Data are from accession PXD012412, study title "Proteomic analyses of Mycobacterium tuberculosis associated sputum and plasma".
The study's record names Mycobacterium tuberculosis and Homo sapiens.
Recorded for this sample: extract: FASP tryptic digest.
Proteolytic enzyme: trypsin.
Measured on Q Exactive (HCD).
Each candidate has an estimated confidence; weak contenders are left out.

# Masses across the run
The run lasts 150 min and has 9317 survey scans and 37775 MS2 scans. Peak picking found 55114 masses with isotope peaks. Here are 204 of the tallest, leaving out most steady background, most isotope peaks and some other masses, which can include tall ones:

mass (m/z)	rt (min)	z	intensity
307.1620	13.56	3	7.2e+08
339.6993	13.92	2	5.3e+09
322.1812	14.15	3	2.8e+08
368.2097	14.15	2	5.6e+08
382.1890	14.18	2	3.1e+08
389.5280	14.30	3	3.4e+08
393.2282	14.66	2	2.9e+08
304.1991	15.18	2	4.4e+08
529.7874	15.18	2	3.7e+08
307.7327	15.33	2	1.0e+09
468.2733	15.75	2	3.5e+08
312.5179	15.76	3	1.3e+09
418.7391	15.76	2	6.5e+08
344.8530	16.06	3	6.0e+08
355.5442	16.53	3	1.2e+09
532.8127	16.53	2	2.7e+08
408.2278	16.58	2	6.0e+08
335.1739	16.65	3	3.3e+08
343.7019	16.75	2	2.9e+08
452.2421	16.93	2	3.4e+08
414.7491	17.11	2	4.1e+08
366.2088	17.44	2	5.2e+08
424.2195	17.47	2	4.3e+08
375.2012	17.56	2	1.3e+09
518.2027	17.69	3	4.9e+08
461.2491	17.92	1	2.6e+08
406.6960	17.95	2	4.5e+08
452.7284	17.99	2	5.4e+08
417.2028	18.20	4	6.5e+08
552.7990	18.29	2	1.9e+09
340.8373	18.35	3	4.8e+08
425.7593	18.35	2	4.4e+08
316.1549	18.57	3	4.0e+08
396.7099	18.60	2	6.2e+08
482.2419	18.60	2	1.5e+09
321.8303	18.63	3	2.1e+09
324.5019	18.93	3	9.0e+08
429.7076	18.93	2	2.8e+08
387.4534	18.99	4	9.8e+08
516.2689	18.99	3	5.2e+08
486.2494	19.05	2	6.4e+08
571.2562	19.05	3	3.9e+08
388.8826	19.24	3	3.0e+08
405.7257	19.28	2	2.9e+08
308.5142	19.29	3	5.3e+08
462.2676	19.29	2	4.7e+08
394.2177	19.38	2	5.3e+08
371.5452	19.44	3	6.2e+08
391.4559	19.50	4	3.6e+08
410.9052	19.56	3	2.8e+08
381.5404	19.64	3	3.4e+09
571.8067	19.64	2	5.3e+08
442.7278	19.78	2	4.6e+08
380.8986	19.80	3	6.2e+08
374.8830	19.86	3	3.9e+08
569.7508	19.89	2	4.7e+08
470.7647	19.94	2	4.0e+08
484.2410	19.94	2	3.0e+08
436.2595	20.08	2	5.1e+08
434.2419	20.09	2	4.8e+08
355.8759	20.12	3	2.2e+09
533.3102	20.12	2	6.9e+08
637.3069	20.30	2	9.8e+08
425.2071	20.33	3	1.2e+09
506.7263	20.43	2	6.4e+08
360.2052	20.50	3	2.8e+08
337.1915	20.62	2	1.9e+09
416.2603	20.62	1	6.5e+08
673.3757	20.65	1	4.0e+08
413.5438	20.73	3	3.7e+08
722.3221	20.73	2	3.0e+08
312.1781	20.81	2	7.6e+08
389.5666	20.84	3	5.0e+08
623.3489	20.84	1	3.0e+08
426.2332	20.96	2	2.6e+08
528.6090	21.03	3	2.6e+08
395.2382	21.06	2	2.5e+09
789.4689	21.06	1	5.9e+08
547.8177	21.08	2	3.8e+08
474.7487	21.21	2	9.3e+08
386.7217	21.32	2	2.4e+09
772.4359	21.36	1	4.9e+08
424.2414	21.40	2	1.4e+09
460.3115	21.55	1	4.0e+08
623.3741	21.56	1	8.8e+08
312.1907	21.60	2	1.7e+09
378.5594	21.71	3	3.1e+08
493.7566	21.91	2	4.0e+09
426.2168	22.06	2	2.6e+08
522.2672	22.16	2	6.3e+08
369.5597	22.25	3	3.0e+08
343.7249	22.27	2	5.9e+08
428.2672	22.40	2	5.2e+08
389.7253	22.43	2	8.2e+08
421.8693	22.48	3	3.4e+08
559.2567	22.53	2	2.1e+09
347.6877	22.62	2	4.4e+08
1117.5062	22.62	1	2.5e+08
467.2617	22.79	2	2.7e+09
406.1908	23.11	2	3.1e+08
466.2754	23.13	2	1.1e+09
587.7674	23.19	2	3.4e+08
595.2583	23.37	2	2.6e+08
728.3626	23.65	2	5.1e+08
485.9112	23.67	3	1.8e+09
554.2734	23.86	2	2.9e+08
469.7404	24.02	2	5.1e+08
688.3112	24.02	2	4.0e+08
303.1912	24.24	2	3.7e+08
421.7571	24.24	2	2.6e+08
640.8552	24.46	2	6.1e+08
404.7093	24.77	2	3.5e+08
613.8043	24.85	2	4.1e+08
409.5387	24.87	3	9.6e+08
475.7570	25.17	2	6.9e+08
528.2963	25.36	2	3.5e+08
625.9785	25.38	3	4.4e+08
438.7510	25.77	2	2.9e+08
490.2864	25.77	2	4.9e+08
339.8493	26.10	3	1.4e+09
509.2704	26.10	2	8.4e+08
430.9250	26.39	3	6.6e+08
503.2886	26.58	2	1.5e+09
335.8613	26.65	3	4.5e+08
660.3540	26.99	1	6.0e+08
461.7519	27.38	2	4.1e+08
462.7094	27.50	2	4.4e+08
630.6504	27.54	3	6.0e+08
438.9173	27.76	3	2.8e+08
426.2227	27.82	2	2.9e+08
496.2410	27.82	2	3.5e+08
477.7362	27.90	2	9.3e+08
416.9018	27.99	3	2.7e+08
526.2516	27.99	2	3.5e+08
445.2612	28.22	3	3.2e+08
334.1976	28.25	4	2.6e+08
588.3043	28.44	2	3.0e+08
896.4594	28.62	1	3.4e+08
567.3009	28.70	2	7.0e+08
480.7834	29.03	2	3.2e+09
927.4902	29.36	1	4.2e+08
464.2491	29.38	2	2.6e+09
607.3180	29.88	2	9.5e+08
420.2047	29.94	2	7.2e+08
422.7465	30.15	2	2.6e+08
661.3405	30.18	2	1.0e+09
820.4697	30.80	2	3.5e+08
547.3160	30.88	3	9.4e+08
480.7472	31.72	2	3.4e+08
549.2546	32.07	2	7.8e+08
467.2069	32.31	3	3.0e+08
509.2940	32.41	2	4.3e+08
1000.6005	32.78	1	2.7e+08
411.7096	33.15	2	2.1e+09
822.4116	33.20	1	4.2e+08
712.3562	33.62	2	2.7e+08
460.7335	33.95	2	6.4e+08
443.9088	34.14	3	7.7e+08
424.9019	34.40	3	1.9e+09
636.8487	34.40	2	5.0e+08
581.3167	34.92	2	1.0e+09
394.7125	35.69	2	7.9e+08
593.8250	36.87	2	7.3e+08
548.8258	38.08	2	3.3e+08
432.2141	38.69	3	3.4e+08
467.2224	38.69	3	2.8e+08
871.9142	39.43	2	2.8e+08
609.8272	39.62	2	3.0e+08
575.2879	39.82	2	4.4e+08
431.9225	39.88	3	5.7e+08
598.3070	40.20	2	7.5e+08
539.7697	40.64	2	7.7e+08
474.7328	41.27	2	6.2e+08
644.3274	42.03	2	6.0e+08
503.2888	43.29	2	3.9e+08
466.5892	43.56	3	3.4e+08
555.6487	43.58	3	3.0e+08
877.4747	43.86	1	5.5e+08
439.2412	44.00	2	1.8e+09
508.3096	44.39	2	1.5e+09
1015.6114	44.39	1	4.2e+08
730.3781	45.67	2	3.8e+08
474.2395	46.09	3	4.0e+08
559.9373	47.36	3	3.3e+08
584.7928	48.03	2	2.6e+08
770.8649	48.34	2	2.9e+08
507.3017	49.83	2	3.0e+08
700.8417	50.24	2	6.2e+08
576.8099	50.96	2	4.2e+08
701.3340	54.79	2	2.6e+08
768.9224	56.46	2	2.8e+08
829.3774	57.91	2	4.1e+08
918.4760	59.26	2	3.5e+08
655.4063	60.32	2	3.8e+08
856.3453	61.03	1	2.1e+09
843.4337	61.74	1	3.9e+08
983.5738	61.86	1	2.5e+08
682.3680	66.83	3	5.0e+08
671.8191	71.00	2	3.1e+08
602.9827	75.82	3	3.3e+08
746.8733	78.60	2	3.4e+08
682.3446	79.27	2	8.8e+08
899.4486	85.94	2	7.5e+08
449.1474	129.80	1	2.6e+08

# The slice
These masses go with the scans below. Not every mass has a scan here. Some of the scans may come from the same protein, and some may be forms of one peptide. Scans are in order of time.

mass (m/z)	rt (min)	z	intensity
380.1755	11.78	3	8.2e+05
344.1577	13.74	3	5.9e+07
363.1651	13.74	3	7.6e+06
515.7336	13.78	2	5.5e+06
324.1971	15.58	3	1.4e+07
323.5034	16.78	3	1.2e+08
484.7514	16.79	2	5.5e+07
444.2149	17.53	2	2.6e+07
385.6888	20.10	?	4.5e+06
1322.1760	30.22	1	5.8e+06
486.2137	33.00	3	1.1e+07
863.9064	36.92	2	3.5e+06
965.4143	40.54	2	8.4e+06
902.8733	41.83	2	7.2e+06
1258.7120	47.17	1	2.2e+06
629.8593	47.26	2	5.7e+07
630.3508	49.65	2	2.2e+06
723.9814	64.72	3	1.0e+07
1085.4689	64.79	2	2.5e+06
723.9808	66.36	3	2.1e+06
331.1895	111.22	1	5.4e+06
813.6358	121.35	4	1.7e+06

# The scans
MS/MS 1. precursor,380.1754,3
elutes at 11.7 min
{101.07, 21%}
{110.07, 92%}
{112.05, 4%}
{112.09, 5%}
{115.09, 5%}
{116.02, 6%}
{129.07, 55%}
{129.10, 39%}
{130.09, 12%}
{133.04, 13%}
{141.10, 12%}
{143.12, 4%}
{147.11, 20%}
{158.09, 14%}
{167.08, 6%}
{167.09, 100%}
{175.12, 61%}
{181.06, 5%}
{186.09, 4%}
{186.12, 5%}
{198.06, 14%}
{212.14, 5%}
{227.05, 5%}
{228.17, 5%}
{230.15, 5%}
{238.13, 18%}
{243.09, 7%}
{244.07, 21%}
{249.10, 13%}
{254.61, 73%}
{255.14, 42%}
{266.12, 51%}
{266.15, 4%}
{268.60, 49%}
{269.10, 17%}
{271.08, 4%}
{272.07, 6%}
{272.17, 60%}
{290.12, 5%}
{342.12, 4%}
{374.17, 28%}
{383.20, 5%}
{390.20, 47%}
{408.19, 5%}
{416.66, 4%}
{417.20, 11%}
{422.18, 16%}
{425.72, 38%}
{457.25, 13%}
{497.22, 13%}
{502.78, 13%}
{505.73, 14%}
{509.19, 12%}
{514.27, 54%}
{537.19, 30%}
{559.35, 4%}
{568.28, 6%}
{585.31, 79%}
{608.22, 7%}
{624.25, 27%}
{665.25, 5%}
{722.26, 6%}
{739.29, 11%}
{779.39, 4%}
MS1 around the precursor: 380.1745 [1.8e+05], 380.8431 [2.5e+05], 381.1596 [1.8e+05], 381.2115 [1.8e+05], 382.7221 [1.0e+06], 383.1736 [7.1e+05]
Peptide call: QC[Carbamidomethyl]AH[Carbamidomethyl]AGGQPR
Certainty: likely
Peak annotations: 175.12: y1; 272.17: y2; 457.25: y4; 514.27: y5; 585.31: y6; 779.39: y7; 390.20: y7(2+); 425.72: y8(2+); 505.73: y9(2+); 739.29: b7; 158.09: y1-NH3; 255.14: y2-NH3; 383.20: y3-NH3; 568.28: y6-NH3; 417.20: y8-NH3(2+); 271.08: b2-H2O; 272.07: b2-NH3; 342.12: b3-H2O; 537.19: b4-NH3; 268.60: b4-H2O(2+); 269.10: b4-NH3(2+); 608.22: b5-NH3; 665.25: b6-NH3; 722.26: b7-NH3; 101.07: a1; 374.17: precursor-H2O(3+); 129.07: int. AG; 186.09: int. GQ; 238.13: int. AH[Carbamidomethyl]-CO; 266.12: int. AH[Carbamidomethyl]; 110.07: H immonium; 112.09: R-NH3 immonium; 133.04: C(cam) immonium

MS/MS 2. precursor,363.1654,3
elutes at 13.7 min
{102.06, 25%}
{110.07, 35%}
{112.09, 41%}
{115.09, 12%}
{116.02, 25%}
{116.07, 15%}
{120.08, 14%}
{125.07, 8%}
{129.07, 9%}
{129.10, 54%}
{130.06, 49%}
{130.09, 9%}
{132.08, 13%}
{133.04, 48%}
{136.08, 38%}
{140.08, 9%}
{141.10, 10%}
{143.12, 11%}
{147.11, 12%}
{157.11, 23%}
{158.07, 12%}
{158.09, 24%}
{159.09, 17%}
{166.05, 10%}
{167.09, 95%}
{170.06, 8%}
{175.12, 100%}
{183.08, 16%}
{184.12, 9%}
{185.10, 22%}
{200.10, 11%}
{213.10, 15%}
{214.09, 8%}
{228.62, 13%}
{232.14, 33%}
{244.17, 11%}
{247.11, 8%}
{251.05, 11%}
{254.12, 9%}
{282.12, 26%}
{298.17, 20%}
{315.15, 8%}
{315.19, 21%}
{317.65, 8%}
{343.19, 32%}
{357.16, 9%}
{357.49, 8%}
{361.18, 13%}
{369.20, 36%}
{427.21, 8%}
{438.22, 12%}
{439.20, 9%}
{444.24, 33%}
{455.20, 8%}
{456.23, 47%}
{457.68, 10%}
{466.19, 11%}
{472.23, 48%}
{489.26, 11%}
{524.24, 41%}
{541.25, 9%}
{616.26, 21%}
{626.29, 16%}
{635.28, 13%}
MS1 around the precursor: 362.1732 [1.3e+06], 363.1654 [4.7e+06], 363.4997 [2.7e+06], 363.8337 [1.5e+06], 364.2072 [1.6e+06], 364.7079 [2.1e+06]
Peptide call: RWEC[Carbamidomethyl]SH[Carbamidomethyl]R
Certainty: likely
Peak annotations: 175.12: y1; 369.20: y2; 185.10: y2(2+); 456.23: y3; 228.62: y3(2+); 616.26: y4; 466.19: y6(2+); 343.19: b2; 472.23: b3; 157.11: y1-H2O; 158.09: y1-NH3; 438.22: y3-H2O; 439.20: y3-NH3; 457.68: y6-NH3(2+); 455.20: b3-NH3; 444.24: a3; 357.16: precursor-H2O(3+); 357.49: precursor-NH3(3+); 102.06: E immonium; 110.07: H immonium; 112.09: R-NH3 immonium; 133.04: C(cam) immonium; 159.09: W immonium

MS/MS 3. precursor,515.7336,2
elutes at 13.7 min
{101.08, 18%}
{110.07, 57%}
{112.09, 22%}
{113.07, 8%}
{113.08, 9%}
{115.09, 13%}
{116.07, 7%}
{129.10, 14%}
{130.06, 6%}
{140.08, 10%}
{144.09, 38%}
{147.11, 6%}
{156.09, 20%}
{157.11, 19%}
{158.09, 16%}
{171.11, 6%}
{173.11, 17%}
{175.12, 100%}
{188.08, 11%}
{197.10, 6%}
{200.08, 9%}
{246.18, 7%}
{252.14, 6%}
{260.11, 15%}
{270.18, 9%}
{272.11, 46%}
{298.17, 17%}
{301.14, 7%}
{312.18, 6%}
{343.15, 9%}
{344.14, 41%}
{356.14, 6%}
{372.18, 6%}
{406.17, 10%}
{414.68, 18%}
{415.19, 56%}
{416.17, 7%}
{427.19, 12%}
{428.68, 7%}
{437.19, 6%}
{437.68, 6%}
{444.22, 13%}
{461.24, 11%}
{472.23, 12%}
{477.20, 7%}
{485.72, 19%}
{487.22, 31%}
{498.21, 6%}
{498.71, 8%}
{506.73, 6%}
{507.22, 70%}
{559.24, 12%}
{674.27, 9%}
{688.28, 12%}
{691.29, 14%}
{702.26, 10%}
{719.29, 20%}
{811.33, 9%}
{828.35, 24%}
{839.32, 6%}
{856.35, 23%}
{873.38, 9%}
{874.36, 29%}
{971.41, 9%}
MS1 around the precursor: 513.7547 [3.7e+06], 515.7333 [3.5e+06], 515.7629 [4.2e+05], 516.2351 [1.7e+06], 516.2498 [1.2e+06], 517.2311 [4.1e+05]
Peptide call: RWEC[Carbamidomethyl]SHR
Certainty: confident
Peak annotations: 175.12: y1; 312.18: y2; 559.24: y4; 688.28: y5; 874.36: y6; 437.68: y6(2+); 472.23: b3; 719.29: b5; 856.35: b6; 428.68: b6(2+); 157.11: y1-H2O; 158.09: y1-NH3; 702.26: b5-NH3; 839.32: b6-NH3; 691.29: a5; 828.35: a6; 506.73: precursor-H2O(2+); 507.22: precursor-NH3(2+); 110.07: H immonium; 112.09: R-NH3 immonium

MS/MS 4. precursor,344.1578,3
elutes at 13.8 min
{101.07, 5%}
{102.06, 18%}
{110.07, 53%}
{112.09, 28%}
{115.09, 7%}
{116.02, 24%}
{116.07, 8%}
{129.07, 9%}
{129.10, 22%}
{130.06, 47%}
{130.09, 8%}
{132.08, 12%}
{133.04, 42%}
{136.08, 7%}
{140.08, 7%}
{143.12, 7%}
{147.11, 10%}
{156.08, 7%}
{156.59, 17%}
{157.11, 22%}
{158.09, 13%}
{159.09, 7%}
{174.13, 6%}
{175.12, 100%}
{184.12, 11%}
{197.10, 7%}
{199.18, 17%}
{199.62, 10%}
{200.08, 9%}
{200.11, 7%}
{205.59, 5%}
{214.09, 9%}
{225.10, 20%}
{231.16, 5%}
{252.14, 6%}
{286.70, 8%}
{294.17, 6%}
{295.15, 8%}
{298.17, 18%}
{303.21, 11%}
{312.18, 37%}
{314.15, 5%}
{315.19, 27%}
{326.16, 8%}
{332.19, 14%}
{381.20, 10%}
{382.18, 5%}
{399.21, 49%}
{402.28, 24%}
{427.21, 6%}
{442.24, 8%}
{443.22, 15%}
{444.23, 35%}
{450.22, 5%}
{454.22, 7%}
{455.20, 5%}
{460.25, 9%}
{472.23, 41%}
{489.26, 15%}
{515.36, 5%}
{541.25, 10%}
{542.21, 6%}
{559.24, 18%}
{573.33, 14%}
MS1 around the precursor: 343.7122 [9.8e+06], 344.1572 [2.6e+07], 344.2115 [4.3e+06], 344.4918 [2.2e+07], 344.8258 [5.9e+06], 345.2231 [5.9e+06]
Same neutral mass as scan 3, in a different charge state and at about the same time. The peaks in common include scan 3's b3, y1, y2 and y4.
Peptide call: RWEC[Carbamidomethyl]SHR
Certainty: confident
Peak annotations: 175.12: y1; 312.18: y2; 156.59: y2(2+); 399.21: y3; 200.11: y3(2+); 559.24: y4; 472.23: b3; 157.11: y1-H2O; 158.09: y1-NH3; 294.17: y2-H2O; 295.15: y2-NH3; 381.20: y3-H2O; 382.18: y3-NH3; 326.16: b2-NH3; 454.22: b3-H2O; 455.20: b3-NH3; 315.19: a2; 444.23: a3; 197.10: int. SH-CO; 225.10: int. SH; 102.06: E immonium; 110.07: H immonium; 112.09: R-NH3 immonium; 133.04: C(cam) immonium; 159.09: W immonium

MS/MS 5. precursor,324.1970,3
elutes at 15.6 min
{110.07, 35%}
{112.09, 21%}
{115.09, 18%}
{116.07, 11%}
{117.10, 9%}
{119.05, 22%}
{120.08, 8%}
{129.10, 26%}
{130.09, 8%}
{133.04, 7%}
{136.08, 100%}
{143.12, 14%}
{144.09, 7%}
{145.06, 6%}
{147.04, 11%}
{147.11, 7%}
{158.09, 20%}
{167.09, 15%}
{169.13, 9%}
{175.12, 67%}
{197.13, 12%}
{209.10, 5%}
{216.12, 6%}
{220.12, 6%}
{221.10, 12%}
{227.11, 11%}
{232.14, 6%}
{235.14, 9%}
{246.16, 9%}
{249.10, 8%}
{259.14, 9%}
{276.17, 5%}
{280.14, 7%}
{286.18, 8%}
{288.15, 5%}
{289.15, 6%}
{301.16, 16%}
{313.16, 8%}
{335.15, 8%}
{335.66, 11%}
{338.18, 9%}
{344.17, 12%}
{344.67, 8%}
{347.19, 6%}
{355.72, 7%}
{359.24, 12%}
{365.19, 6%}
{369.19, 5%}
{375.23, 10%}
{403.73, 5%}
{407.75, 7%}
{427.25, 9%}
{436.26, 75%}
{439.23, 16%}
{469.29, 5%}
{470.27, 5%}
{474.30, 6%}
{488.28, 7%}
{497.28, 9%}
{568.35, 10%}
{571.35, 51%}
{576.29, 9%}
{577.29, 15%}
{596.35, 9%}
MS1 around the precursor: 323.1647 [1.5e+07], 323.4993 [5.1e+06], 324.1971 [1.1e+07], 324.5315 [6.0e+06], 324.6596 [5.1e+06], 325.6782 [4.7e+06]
Peptide call: VGSRPVVTR
Certainty: confident
Peak annotations: 175.12: y1; 276.17: y2; 375.23: y3; 474.30: y4; 571.35: y5; 286.18: y5(2+); 407.75: y7(2+); 436.26: y8(2+); 497.28: b5; 596.35: b6; 158.09: y1-NH3; 259.14: y2-NH3; 355.72: y6-NH3(2+); 427.25: y8-H2O(2+); 129.10: a2; 469.29: a5; 568.35: a6; 301.16: int. GSR; 112.09: R-NH3 immonium

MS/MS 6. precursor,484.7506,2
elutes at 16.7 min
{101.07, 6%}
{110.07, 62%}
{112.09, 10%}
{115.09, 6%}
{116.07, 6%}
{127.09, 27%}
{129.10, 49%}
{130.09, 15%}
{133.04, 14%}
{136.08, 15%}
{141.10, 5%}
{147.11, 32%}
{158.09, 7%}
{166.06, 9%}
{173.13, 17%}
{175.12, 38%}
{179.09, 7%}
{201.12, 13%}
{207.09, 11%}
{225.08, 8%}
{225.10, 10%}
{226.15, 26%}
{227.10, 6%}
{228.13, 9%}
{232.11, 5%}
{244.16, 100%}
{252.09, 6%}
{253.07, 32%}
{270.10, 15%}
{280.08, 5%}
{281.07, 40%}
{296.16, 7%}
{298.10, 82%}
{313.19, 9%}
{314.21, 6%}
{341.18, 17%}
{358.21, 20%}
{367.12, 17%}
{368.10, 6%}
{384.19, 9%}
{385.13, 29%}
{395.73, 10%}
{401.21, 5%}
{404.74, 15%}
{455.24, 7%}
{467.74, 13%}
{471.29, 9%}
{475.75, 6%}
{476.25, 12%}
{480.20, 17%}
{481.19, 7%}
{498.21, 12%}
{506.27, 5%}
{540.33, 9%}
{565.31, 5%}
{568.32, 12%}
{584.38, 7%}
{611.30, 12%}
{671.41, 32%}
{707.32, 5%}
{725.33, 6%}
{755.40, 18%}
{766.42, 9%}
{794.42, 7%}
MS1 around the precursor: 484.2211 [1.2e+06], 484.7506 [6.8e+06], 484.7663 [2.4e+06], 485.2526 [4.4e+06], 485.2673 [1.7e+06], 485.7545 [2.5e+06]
Peptide call: C[Carbamidomethyl]HSIINPK
Certainty: confident
Peak annotations: 147.11: y1; 244.16: y2; 358.21: y3; 471.29: y4; 584.38: y5; 671.41: y6; 404.74: y7(2+); 298.10: b2; 385.13: b3; 498.21: b4; 611.30: b5; 725.33: b6; 129.10: y1-H2O; 130.09: y1-NH3; 226.15: y2-H2O; 341.18: y3-NH3; 395.73: y7-H2O(2+); 280.08: b2-H2O; 367.12: b3-H2O; 480.20: b4-H2O; 133.04: a1; 270.10: a2; 475.75: precursor-H2O(2+); 173.13: int. SI-CO; 201.12: int. SI; 207.09: int. HS-H2O; 225.10: int. HS; 228.13: int. IN; 314.21: int. SII; 110.07: H immonium

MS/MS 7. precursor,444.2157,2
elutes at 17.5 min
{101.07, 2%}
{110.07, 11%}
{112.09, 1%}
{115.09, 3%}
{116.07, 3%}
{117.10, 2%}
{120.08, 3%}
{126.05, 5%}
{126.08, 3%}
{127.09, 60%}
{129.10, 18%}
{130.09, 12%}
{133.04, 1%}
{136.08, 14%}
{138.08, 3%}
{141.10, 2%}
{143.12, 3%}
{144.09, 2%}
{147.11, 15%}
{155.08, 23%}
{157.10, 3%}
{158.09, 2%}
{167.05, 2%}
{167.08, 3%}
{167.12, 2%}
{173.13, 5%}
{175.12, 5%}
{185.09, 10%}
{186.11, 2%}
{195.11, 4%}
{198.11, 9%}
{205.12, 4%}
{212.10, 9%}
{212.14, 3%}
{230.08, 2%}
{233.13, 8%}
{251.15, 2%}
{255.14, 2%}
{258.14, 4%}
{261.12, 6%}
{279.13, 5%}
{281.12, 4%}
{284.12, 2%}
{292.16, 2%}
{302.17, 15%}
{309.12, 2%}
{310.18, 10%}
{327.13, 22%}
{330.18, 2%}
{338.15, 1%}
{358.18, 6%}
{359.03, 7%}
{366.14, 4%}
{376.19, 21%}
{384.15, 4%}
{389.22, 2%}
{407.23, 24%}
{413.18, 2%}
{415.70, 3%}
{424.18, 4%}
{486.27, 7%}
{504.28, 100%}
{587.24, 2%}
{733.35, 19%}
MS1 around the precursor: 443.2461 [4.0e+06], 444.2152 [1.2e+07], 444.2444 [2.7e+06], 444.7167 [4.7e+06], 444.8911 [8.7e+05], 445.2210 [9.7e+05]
Peptide call: GPGGDPPYK
Certainty: confident
Peak annotations: 147.11: y1; 310.18: y2; 407.23: y3; 504.28: y4; 733.35: y7; 415.70: y8(2+); 155.08: b2; 212.10: b3; 384.15: b5; 129.10: y1-H2O; 130.09: y1-NH3; 292.16: y2-H2O; 389.22: y3-H2O; 486.27: y4-H2O; 358.18: y7-H2O(2+); 366.14: b5-H2O; 127.09: a2; 167.12: int. PP-CO; 195.11: int. PP; 230.08: int. GGD; 233.13: int. PY-CO; 261.12: int. PY; 327.13: int. PGGD; 424.18: int. PGGDP; 136.08: Y immonium

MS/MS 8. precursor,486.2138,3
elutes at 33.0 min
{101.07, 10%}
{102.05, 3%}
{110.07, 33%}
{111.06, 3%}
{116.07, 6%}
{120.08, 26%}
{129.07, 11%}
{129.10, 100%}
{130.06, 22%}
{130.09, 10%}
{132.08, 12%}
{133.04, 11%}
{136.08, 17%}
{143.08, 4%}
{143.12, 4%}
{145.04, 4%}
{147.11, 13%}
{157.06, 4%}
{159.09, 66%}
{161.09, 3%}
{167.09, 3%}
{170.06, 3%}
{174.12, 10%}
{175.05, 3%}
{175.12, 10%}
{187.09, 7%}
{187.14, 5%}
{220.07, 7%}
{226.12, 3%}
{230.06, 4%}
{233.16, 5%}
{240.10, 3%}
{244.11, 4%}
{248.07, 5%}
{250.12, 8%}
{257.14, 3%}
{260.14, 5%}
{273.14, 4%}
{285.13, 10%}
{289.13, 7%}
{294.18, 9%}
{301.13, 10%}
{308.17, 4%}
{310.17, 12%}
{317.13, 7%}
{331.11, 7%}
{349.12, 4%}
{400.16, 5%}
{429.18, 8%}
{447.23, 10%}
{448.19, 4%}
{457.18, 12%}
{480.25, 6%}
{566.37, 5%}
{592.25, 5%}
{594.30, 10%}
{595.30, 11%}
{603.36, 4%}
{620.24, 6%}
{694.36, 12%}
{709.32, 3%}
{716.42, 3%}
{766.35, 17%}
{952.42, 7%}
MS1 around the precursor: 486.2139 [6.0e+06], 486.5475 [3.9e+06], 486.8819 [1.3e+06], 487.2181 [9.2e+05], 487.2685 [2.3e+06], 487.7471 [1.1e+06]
Peptide call: none found

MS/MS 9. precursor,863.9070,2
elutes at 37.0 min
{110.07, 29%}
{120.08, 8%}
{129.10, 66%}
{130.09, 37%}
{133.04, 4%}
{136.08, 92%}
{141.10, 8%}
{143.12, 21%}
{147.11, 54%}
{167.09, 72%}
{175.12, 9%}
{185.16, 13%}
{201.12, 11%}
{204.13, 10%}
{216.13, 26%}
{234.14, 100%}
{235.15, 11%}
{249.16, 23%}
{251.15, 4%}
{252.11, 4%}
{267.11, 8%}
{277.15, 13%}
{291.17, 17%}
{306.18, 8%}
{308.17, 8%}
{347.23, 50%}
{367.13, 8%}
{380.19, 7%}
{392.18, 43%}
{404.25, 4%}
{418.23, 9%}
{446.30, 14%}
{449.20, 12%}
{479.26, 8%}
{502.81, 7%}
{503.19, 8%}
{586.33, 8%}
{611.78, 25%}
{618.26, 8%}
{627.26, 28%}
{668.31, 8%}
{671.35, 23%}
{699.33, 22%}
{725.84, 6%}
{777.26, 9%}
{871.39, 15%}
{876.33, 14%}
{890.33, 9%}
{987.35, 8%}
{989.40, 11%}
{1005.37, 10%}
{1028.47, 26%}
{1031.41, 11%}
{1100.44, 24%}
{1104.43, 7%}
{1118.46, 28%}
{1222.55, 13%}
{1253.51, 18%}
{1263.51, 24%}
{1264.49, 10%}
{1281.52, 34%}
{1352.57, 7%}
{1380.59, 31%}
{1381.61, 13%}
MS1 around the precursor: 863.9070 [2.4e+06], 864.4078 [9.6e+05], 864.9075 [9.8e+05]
Peptide call: no peptide assigned

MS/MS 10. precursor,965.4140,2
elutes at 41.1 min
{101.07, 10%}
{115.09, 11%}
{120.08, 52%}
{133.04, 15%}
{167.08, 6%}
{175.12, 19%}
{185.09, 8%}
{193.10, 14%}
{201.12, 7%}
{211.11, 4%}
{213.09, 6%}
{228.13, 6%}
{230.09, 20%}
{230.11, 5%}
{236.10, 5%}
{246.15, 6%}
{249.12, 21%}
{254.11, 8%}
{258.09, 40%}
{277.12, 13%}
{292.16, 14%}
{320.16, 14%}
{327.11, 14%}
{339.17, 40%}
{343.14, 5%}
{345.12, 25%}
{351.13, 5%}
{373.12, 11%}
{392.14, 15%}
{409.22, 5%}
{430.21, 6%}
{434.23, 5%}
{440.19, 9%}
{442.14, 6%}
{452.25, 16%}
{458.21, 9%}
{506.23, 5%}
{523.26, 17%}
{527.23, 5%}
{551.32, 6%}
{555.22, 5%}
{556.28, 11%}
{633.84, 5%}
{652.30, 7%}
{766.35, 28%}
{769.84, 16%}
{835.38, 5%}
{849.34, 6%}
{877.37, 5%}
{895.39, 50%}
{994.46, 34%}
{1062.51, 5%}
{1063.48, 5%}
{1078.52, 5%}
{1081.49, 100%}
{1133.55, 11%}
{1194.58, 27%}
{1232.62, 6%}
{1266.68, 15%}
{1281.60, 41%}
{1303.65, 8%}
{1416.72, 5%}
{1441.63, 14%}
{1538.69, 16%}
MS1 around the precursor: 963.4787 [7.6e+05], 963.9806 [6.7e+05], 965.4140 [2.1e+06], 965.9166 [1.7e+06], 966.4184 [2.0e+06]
Peptide call: FEDPC[Carbamidomethyl]SLSVENENYAR
Certainty: confident
Peak annotations: 175.12: y1; 246.15: y2; 409.22: y3; 523.26: y4; 652.30: y5; 766.35: y6; 895.39: y7; 994.46: y8; 1081.49: y9; 1194.58: y10; 1281.60: y11; 1441.63: y12; 1538.69: y13; 769.84: y13(2+); 277.12: b2; 392.14: b3; 849.34: b7; 506.23: y4-NH3; 877.37: y7-H2O; 1063.48: y9-H2O; 249.12: a2; 185.09: int. DP-CO; 201.12: int. SL; 213.09: int. DP; 230.09: int. PC[Carbamidomethyl]-CO; 258.09: int. PC[Carbamidomethyl]; 327.11: int. PC[Carbamidomethyl]S-H2O; 345.12: int. PC[Carbamidomethyl]S; 373.12: int. DPC[Carbamidomethyl]; 458.21: int. PC[Carbamidomethyl]SL; 120.08: F immonium; 133.04: C(cam) immonium

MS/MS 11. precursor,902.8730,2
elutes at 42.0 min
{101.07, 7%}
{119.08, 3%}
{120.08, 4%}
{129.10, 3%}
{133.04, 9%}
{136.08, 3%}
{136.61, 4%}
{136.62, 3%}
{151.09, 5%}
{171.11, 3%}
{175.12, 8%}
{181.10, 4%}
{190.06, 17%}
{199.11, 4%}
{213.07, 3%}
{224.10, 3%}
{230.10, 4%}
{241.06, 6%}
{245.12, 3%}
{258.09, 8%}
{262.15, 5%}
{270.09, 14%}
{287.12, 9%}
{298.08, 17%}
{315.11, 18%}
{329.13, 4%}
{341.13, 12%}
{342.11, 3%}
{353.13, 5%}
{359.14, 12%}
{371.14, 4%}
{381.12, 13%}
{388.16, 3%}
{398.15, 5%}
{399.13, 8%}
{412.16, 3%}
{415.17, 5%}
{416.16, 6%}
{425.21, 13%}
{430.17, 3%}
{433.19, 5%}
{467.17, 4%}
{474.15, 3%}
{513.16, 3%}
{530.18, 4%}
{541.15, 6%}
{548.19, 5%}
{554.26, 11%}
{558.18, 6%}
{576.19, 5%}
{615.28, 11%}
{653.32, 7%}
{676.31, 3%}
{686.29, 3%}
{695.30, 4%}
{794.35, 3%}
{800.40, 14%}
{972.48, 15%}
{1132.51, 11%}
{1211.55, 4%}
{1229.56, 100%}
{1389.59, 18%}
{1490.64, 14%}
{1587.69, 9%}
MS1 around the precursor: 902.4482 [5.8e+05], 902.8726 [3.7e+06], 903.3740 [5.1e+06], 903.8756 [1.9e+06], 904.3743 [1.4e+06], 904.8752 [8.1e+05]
Peptide call: [Carbamidomethyl]-C[Carbamidomethyl]PTC[Carbamidomethyl]PC[Carbamidomethyl]ATFVEYSR
Certainty: probable
Peak annotations: 175.12: y1; 262.15: y2; 425.21: y3; 554.26: y4; 653.32: y5; 800.40: y6; 972.48: y8; 1132.51: y9; 1229.56: y10; 615.28: y10(2+); 1389.59: y11; 695.30: y11(2+); 1490.64: y12; 1587.69: y13; 794.35: y13(2+); 315.11: b2; 416.16: b3; 576.19: b4; 245.12: y2-NH3; 1211.55: y10-H2O; 686.29: y11-H2O(2+); 398.15: b3-H2O; 558.18: b4-H2O; 190.06: a1; 287.12: a2; 388.16: a3; 548.19: a4; 171.11: int. PT-CO; 181.10: int. PT-H2O; 199.11: int. PT; 230.10: int. C[Carbamidomethyl]P-CO; 258.09: int. C[Carbamidomethyl]P; 329.13: int. PC[Carbamidomethyl]A; 341.13: int. PTC[Carbamidomethyl]-H2O; 359.14: int. PTC[Carbamidomethyl]; 430.17: int. PC[Carbamidomethyl]AT; 676.31: int. PC[Carbamidomethyl]ATFV; 120.08: F immonium; 133.04: C(cam) immonium; 136.08: Y immonium

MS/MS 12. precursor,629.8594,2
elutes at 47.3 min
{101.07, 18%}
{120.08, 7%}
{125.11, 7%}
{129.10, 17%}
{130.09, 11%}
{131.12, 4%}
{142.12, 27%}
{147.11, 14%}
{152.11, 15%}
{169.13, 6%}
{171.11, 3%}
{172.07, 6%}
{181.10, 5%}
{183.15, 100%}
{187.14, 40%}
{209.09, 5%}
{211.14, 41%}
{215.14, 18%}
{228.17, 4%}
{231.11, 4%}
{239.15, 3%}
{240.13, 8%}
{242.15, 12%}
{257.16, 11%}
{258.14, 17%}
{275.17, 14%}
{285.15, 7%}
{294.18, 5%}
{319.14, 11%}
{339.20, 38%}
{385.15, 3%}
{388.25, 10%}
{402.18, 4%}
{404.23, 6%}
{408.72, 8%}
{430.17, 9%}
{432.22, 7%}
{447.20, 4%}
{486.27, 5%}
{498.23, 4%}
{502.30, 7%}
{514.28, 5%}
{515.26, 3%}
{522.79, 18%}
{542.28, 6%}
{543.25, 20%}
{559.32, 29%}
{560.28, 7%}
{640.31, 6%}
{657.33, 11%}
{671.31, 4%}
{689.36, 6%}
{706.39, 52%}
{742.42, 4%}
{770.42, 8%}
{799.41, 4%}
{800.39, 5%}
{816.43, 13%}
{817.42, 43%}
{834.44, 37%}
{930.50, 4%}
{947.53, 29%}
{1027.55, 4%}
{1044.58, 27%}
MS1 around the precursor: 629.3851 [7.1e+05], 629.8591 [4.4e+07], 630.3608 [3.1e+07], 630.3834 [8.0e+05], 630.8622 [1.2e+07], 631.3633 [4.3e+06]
Peptide call: LTPLQFGNLQK
Certainty: confident
Peak annotations: 147.11: y1; 275.17: y2; 388.25: y3; 502.30: y4; 559.32: y5; 706.39: y6; 834.44: y7; 947.53: y8; 1044.58: y9; 522.79: y9(2+); 215.14: b2; 129.10: y1-H2O; 130.09: y1-NH3; 257.16: y2-H2O; 258.14: y2-NH3; 689.36: y6-NH3; 817.42: y7-NH3; 930.50: y8-NH3; 1027.55: y9-NH3; 514.28: y9-NH3(2+); 294.18: b3-H2O; 187.14: a2; 172.07: int. GN; 183.15: int. PL-CO; 211.14: int. PL; 242.15: int. LQ; 285.15: int. GNL; 319.14: int. FGN; 339.20: int. PLQ; 432.22: int. FGNL; 447.20: int. QFGN; 486.27: int. PLQF; 657.33: int. PLQFGN; 101.07: Q immonium; 120.08: F immonium

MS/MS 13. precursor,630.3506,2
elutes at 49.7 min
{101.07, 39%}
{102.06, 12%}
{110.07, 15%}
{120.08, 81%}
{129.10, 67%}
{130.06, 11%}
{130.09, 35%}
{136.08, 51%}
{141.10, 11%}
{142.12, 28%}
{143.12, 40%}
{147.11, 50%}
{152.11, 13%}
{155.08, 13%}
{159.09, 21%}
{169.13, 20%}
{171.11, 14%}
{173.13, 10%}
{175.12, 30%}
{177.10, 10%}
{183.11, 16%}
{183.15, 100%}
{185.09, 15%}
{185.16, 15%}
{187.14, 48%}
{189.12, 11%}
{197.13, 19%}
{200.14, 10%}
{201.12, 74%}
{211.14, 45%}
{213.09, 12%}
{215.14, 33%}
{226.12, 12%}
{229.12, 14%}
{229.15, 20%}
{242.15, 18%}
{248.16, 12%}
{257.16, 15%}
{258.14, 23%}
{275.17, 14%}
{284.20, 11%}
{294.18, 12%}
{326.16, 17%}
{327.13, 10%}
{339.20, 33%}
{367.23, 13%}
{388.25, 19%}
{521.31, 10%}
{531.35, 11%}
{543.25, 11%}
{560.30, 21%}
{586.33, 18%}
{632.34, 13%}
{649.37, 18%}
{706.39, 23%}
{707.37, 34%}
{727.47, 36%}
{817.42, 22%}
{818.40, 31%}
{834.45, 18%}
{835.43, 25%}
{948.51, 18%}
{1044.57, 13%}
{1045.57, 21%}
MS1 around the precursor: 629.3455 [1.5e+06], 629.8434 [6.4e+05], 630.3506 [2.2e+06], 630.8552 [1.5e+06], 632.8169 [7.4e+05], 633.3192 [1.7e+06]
Against scan 12, this peptide measures about 0.98 Da heavier. Shared peaks include scan 12's b2, y1, y2 and y3. Moved by the same mass: that scan's y5 to 560.30, y6 to 707.37, y7 to 835.43, y8 to 948.51, y9 to 1045.57.
Peptide call: LTPLQFGN[Deamidated]LQK
Certainty: confident
Peak annotations: 147.11: y1; 275.17: y2; 388.25: y3; 560.30: y5; 707.37: y6; 835.43: y7; 948.51: y8; 1045.57: y9; 215.14: b2; 129.10: y1-H2O; 130.09: y1-NH3; 257.16: y2-H2O; 258.14: y2-NH3; 818.40: y7-NH3; 197.13: b2-H2O; 294.18: b3-H2O; 187.14: a2; 284.20: a3; 339.20: int. PLQ; 101.07: Q immonium; 120.08: F immonium

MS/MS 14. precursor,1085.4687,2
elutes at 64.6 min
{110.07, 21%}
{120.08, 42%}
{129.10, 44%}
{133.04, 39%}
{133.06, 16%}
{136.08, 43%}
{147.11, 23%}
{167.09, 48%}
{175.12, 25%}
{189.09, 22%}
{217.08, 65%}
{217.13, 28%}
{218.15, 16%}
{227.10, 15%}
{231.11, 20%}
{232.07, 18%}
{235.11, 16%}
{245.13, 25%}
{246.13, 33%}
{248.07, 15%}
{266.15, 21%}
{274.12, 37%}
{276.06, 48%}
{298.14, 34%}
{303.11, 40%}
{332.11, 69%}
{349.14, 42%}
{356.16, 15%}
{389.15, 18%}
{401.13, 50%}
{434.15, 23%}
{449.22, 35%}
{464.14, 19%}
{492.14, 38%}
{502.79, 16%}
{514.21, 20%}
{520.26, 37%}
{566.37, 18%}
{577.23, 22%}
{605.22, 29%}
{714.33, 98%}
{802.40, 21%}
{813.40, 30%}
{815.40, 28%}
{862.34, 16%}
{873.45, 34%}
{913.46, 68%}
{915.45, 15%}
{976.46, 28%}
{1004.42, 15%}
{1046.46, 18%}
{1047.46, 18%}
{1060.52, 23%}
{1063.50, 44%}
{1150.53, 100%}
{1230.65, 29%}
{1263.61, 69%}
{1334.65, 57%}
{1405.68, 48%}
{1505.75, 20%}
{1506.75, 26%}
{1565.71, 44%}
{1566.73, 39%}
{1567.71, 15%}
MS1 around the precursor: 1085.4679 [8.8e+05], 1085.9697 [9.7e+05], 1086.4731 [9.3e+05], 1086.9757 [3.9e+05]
Peptide call: SEDC[Carbamidomethyl]LC[Carbamidomethyl]AALSSYVH[Carbamidomethyl]AC[Carbamidomethyl]AAK
Certainty: probable
Peak annotations: 147.11: y1; 218.15: y2; 449.22: y4; 520.26: y5; 714.33: y6; 813.40: y7; 976.46: y8; 1063.50: y9; 1150.53: y10; 1263.61: y11; 1334.65: y12; 1405.68: y13; 1565.71: y14; 217.08: b2; 332.11: b3; 492.14: b4; 605.22: b5; 129.10: y1-H2O; 1046.46: y9-NH3; 189.09: a2; 464.14: a4; 577.23: a5; 232.07: int. C[Carbamidomethyl]A; 246.13: int. C[Carbamidomethyl]L-CO; 248.07: int. DC[Carbamidomethyl]-CO; 274.12: int. C[Carbamidomethyl]L; 276.06: int. DC[Carbamidomethyl]; 303.11: int. C[Carbamidomethyl]AA; 389.15: int. DC[Carbamidomethyl]L; 434.15: int. C[Carbamidomethyl]LC[Carbamidomethyl]; 110.07: H immonium; 133.04: C(cam) immonium; 136.08: Y immonium; 1047.46: y9-NH3 13C

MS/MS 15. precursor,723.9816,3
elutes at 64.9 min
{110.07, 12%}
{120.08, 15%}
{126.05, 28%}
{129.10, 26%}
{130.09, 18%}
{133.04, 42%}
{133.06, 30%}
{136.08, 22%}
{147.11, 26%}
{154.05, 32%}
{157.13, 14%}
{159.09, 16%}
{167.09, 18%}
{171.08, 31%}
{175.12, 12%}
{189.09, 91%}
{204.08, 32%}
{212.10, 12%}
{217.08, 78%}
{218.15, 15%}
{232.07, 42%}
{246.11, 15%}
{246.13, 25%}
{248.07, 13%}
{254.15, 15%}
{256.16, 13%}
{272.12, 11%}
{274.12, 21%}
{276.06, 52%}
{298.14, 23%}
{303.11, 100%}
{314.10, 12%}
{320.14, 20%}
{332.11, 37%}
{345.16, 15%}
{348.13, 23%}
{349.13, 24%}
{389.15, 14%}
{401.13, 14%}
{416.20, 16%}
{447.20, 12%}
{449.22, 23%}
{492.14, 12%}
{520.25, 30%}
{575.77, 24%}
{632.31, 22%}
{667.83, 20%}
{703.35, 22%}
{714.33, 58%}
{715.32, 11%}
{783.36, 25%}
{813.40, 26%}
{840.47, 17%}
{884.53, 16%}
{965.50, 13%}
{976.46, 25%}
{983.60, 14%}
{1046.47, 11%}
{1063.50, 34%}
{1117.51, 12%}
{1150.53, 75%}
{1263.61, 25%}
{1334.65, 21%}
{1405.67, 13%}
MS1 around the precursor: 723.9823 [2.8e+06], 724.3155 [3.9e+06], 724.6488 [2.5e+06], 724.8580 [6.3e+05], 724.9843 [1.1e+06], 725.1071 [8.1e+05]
Same neutral mass as scan 14, in a different charge state and at about the same time. Shared peaks include that scan's y6, y7, y8, y9, y10, y11, y12 and y13.
Peptide call: SEDC[Carbamidomethyl]LC[Carbamidomethyl]AALSSYVH[Carbamidomethyl]AC[Carbamidomethyl]AAK
Certainty: probable
Peak annotations: 147.11: y1; 218.15: y2; 449.22: y4; 520.25: y5; 714.33: y6; 813.40: y7; 976.46: y8; 1063.50: y9; 1150.53: y10; 575.77: y10(2+); 1263.61: y11; 632.31: y11(2+); 1334.65: y12; 667.83: y12(2+); 1405.67: y13; 703.35: y13(2+); 783.36: y14(2+); 217.08: b2; 332.11: b3; 492.14: b4; 129.10: y1-H2O; 130.09: y1-NH3; 1046.47: y9-NH3; 314.10: b3-H2O; 189.09: a2; 204.08: int. C[Carbamidomethyl]A-CO; 232.07: int. C[Carbamidomethyl]A; 248.07: int. DC[Carbamidomethyl]-CO; 256.16: int. AAL; 276.06: int. DC[Carbamidomethyl]; 303.11: int. C[Carbamidomethyl]AA; 345.16: int. LC[Carbamidomethyl]A; 389.15: int. DC[Carbamidomethyl]L; 416.20: int. LC[Carbamidomethyl]AA; 110.07: H immonium; 133.04: C(cam) immonium; 136.08: Y immonium

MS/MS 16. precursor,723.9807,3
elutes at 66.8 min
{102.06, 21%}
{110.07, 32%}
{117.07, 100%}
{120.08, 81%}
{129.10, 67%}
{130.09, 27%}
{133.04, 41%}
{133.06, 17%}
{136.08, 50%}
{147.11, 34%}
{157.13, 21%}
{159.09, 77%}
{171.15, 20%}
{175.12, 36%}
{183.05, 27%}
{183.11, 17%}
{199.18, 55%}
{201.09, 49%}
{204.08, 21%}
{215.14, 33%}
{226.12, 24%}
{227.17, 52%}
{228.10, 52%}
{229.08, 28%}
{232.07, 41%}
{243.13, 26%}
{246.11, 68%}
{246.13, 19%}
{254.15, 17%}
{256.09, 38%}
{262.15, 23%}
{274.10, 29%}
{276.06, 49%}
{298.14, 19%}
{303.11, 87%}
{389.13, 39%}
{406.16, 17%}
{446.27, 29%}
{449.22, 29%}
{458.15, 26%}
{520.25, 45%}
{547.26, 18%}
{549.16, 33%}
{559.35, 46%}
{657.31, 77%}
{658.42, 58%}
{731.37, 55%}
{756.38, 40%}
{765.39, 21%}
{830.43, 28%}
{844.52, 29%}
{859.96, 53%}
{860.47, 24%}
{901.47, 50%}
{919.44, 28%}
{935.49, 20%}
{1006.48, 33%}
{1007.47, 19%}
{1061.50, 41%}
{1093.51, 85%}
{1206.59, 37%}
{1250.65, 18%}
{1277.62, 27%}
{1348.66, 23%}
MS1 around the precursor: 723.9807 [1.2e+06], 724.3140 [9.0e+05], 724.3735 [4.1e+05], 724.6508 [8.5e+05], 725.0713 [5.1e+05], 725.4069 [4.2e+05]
The same neutral mass as scan 14, at another charge, but 2 min later. A modification may sit on another residue here, which would move the fragments between the two sites. Recurring here: that scan's y1, y4 and y5.
Peptide call: [Carbamidomethyl]-SEDC[Carbamidomethyl]LC[Carbamidomethyl]AALSSYVHAC[Carbamidomethyl]AAK
Certainty: likely
Close rivals: SE[Carbamidomethyl]DC[Carbamidomethyl]LC[Carbamidomethyl]AALSSYVHAC[Carbamidomethyl]AAK [unlikely]
Peak annotations (top candidate): 147.11: y1; 449.22: y4; 520.25: y5; 657.31: y6; 756.38: y7; 919.44: y8; 1006.48: y9; 1093.51: y10; 547.26: y10(2+); 1206.59: y11; 1277.62: y12; 1348.66: y13; 389.13: b3; 549.16: b4; 129.10: y1-H2O; 130.09: y1-NH3; 256.09: b2-H2O; 117.07: a1; 246.11: a2; 303.11: int. C[Carbamidomethyl]AA; 102.06: E immonium; 110.07: H immonium; 133.04: C(cam) immonium; 136.08: Y immonium

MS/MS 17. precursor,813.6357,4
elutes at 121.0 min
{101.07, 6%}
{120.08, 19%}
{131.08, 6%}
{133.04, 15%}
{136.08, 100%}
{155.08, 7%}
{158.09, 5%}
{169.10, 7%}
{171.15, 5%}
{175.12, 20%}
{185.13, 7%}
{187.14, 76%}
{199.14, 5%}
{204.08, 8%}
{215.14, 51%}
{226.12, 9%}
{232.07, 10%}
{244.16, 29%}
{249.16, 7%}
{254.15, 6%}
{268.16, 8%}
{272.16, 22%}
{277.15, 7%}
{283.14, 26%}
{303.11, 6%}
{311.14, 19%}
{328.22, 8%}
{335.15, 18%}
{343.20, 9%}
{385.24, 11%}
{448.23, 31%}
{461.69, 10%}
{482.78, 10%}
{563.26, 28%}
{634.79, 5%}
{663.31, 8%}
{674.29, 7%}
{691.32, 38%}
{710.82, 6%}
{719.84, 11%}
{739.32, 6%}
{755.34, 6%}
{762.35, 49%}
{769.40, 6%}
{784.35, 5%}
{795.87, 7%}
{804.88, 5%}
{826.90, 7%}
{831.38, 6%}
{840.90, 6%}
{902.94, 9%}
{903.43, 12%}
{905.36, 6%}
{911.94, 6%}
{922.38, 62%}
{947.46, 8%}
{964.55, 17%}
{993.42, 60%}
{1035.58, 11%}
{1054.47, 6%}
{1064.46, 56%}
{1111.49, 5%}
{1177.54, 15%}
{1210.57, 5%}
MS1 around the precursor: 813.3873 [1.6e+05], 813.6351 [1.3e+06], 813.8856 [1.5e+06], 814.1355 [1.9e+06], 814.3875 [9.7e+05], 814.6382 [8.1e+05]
Peptide call: TLLGPAFAEC[Carbamidomethyl]H[Carbamidomethyl]ALVDSTAYLAAC[Carbamidomethyl]AQDLC[Carbamidomethyl]R
Certainty: possible
Close rivals: TLLGPAFAE[Carbamidomethyl]C[Carbamidomethyl]HALVDSTAYLAAC[Carbamidomethyl]AQDLC[Carbamidomethyl]R [unlikely]
Peak annotations (top candidate): 175.12: y1; 335.15: y2; 448.23: y3; 563.26: y4; 691.32: y5; 762.35: y6; 922.38: y7; 461.69: y7(2+); 993.42: y8; 1064.46: y9; 1177.54: y10; 215.14: b2; 328.22: b3; 385.24: b4; 769.40: b14(2+); 826.90: b15(2+); 158.09: y1-NH3; 674.29: y5-NH3; 905.36: y7-NH3; 911.94: b17-H2O(2+); 947.46: b18-H2O(2+); 187.14: a2; 155.08: int. GP; 169.10: int. PA; 185.13: int. AL; 204.08: int. AC[Carbamidomethyl]-CO; 226.12: int. GPA; 232.07: int. AC[Carbamidomethyl]; 249.16: int. YL-CO; 268.16: int. LGP; 277.15: int. YL; 303.11: int. AAC[Carbamidomethyl]; 101.07: Q immonium; 120.08: F immonium; 133.04: C(cam) immonium; 136.08: Y immonium

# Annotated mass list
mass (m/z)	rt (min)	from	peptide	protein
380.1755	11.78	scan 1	QC[Carbamidomethyl]AH[Carbamidomethyl]AGGQPR (uncertain)	MUC5B, if the peptide is right
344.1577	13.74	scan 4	RWEC[Carbamidomethyl]SHR	MUC5B
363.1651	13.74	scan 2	RWEC[Carbamidomethyl]SH[Carbamidomethyl]R (uncertain)	MUC5B, if the peptide is right
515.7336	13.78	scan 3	RWEC[Carbamidomethyl]SHR	MUC5B
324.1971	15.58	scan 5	VGSRPVVTR	MUC5B
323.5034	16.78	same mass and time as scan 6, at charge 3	C[Carbamidomethyl]HSIINPK	MUC5B
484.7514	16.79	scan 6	C[Carbamidomethyl]HSIINPK	MUC5B
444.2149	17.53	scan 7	GPGGDPPYK	MUC5B
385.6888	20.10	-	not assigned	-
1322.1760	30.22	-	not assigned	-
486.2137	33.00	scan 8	not assigned	-
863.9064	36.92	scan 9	not assigned	-
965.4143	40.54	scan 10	FEDPC[Carbamidomethyl]SLSVENENYAR	MUC5B
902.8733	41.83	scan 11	[Carbamidomethyl]-C[Carbamidomethyl]PTC[Carbamidomethyl]PC[Carbamidomethyl]ATFVEYSR	MUC5B
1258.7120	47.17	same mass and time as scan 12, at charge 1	LTPLQFGNLQK	MUC5B
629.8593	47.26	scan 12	LTPLQFGNLQK	MUC5B
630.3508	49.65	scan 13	LTPLQFGN[Deamidated]LQK	MUC5B
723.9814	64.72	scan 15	SEDC[Carbamidomethyl]LC[Carbamidomethyl]AALSSYVH[Carbamidomethyl]AC[Carbamidomethyl]AAK	MUC5B (or a close relative)
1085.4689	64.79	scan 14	SEDC[Carbamidomethyl]LC[Carbamidomethyl]AALSSYVH[Carbamidomethyl]AC[Carbamidomethyl]AAK	MUC5B (or a close relative)
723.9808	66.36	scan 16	[Carbamidomethyl]-SEDC[Carbamidomethyl]LC[Carbamidomethyl]AALSSYVHAC[Carbamidomethyl]AAK (uncertain)	MUC5B (or a close relative), if the peptide is right
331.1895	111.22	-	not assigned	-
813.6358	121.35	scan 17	TLLGPAFAEC[Carbamidomethyl]H[Carbamidomethyl]ALVDSTAYLAAC[Carbamidomethyl]AQDLC[Carbamidomethyl]R (uncertain)	MUC5B, if the peptide is right

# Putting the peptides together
- Scans 3, 4, 5, 6, 7, 10, 11, 12, 13, 14 and 15: 8 peptides of Mucin-5B (MUC5B, Q9HC84). These scans cover residues 123-131, 226-236, 294-307, 604-619, 635-642, 658-676, 883-889 and 977-985 of its 5762 residues. 1 of the peptides could also come from a close relative. Scans 1, 2, 16 and 17 may belong here too.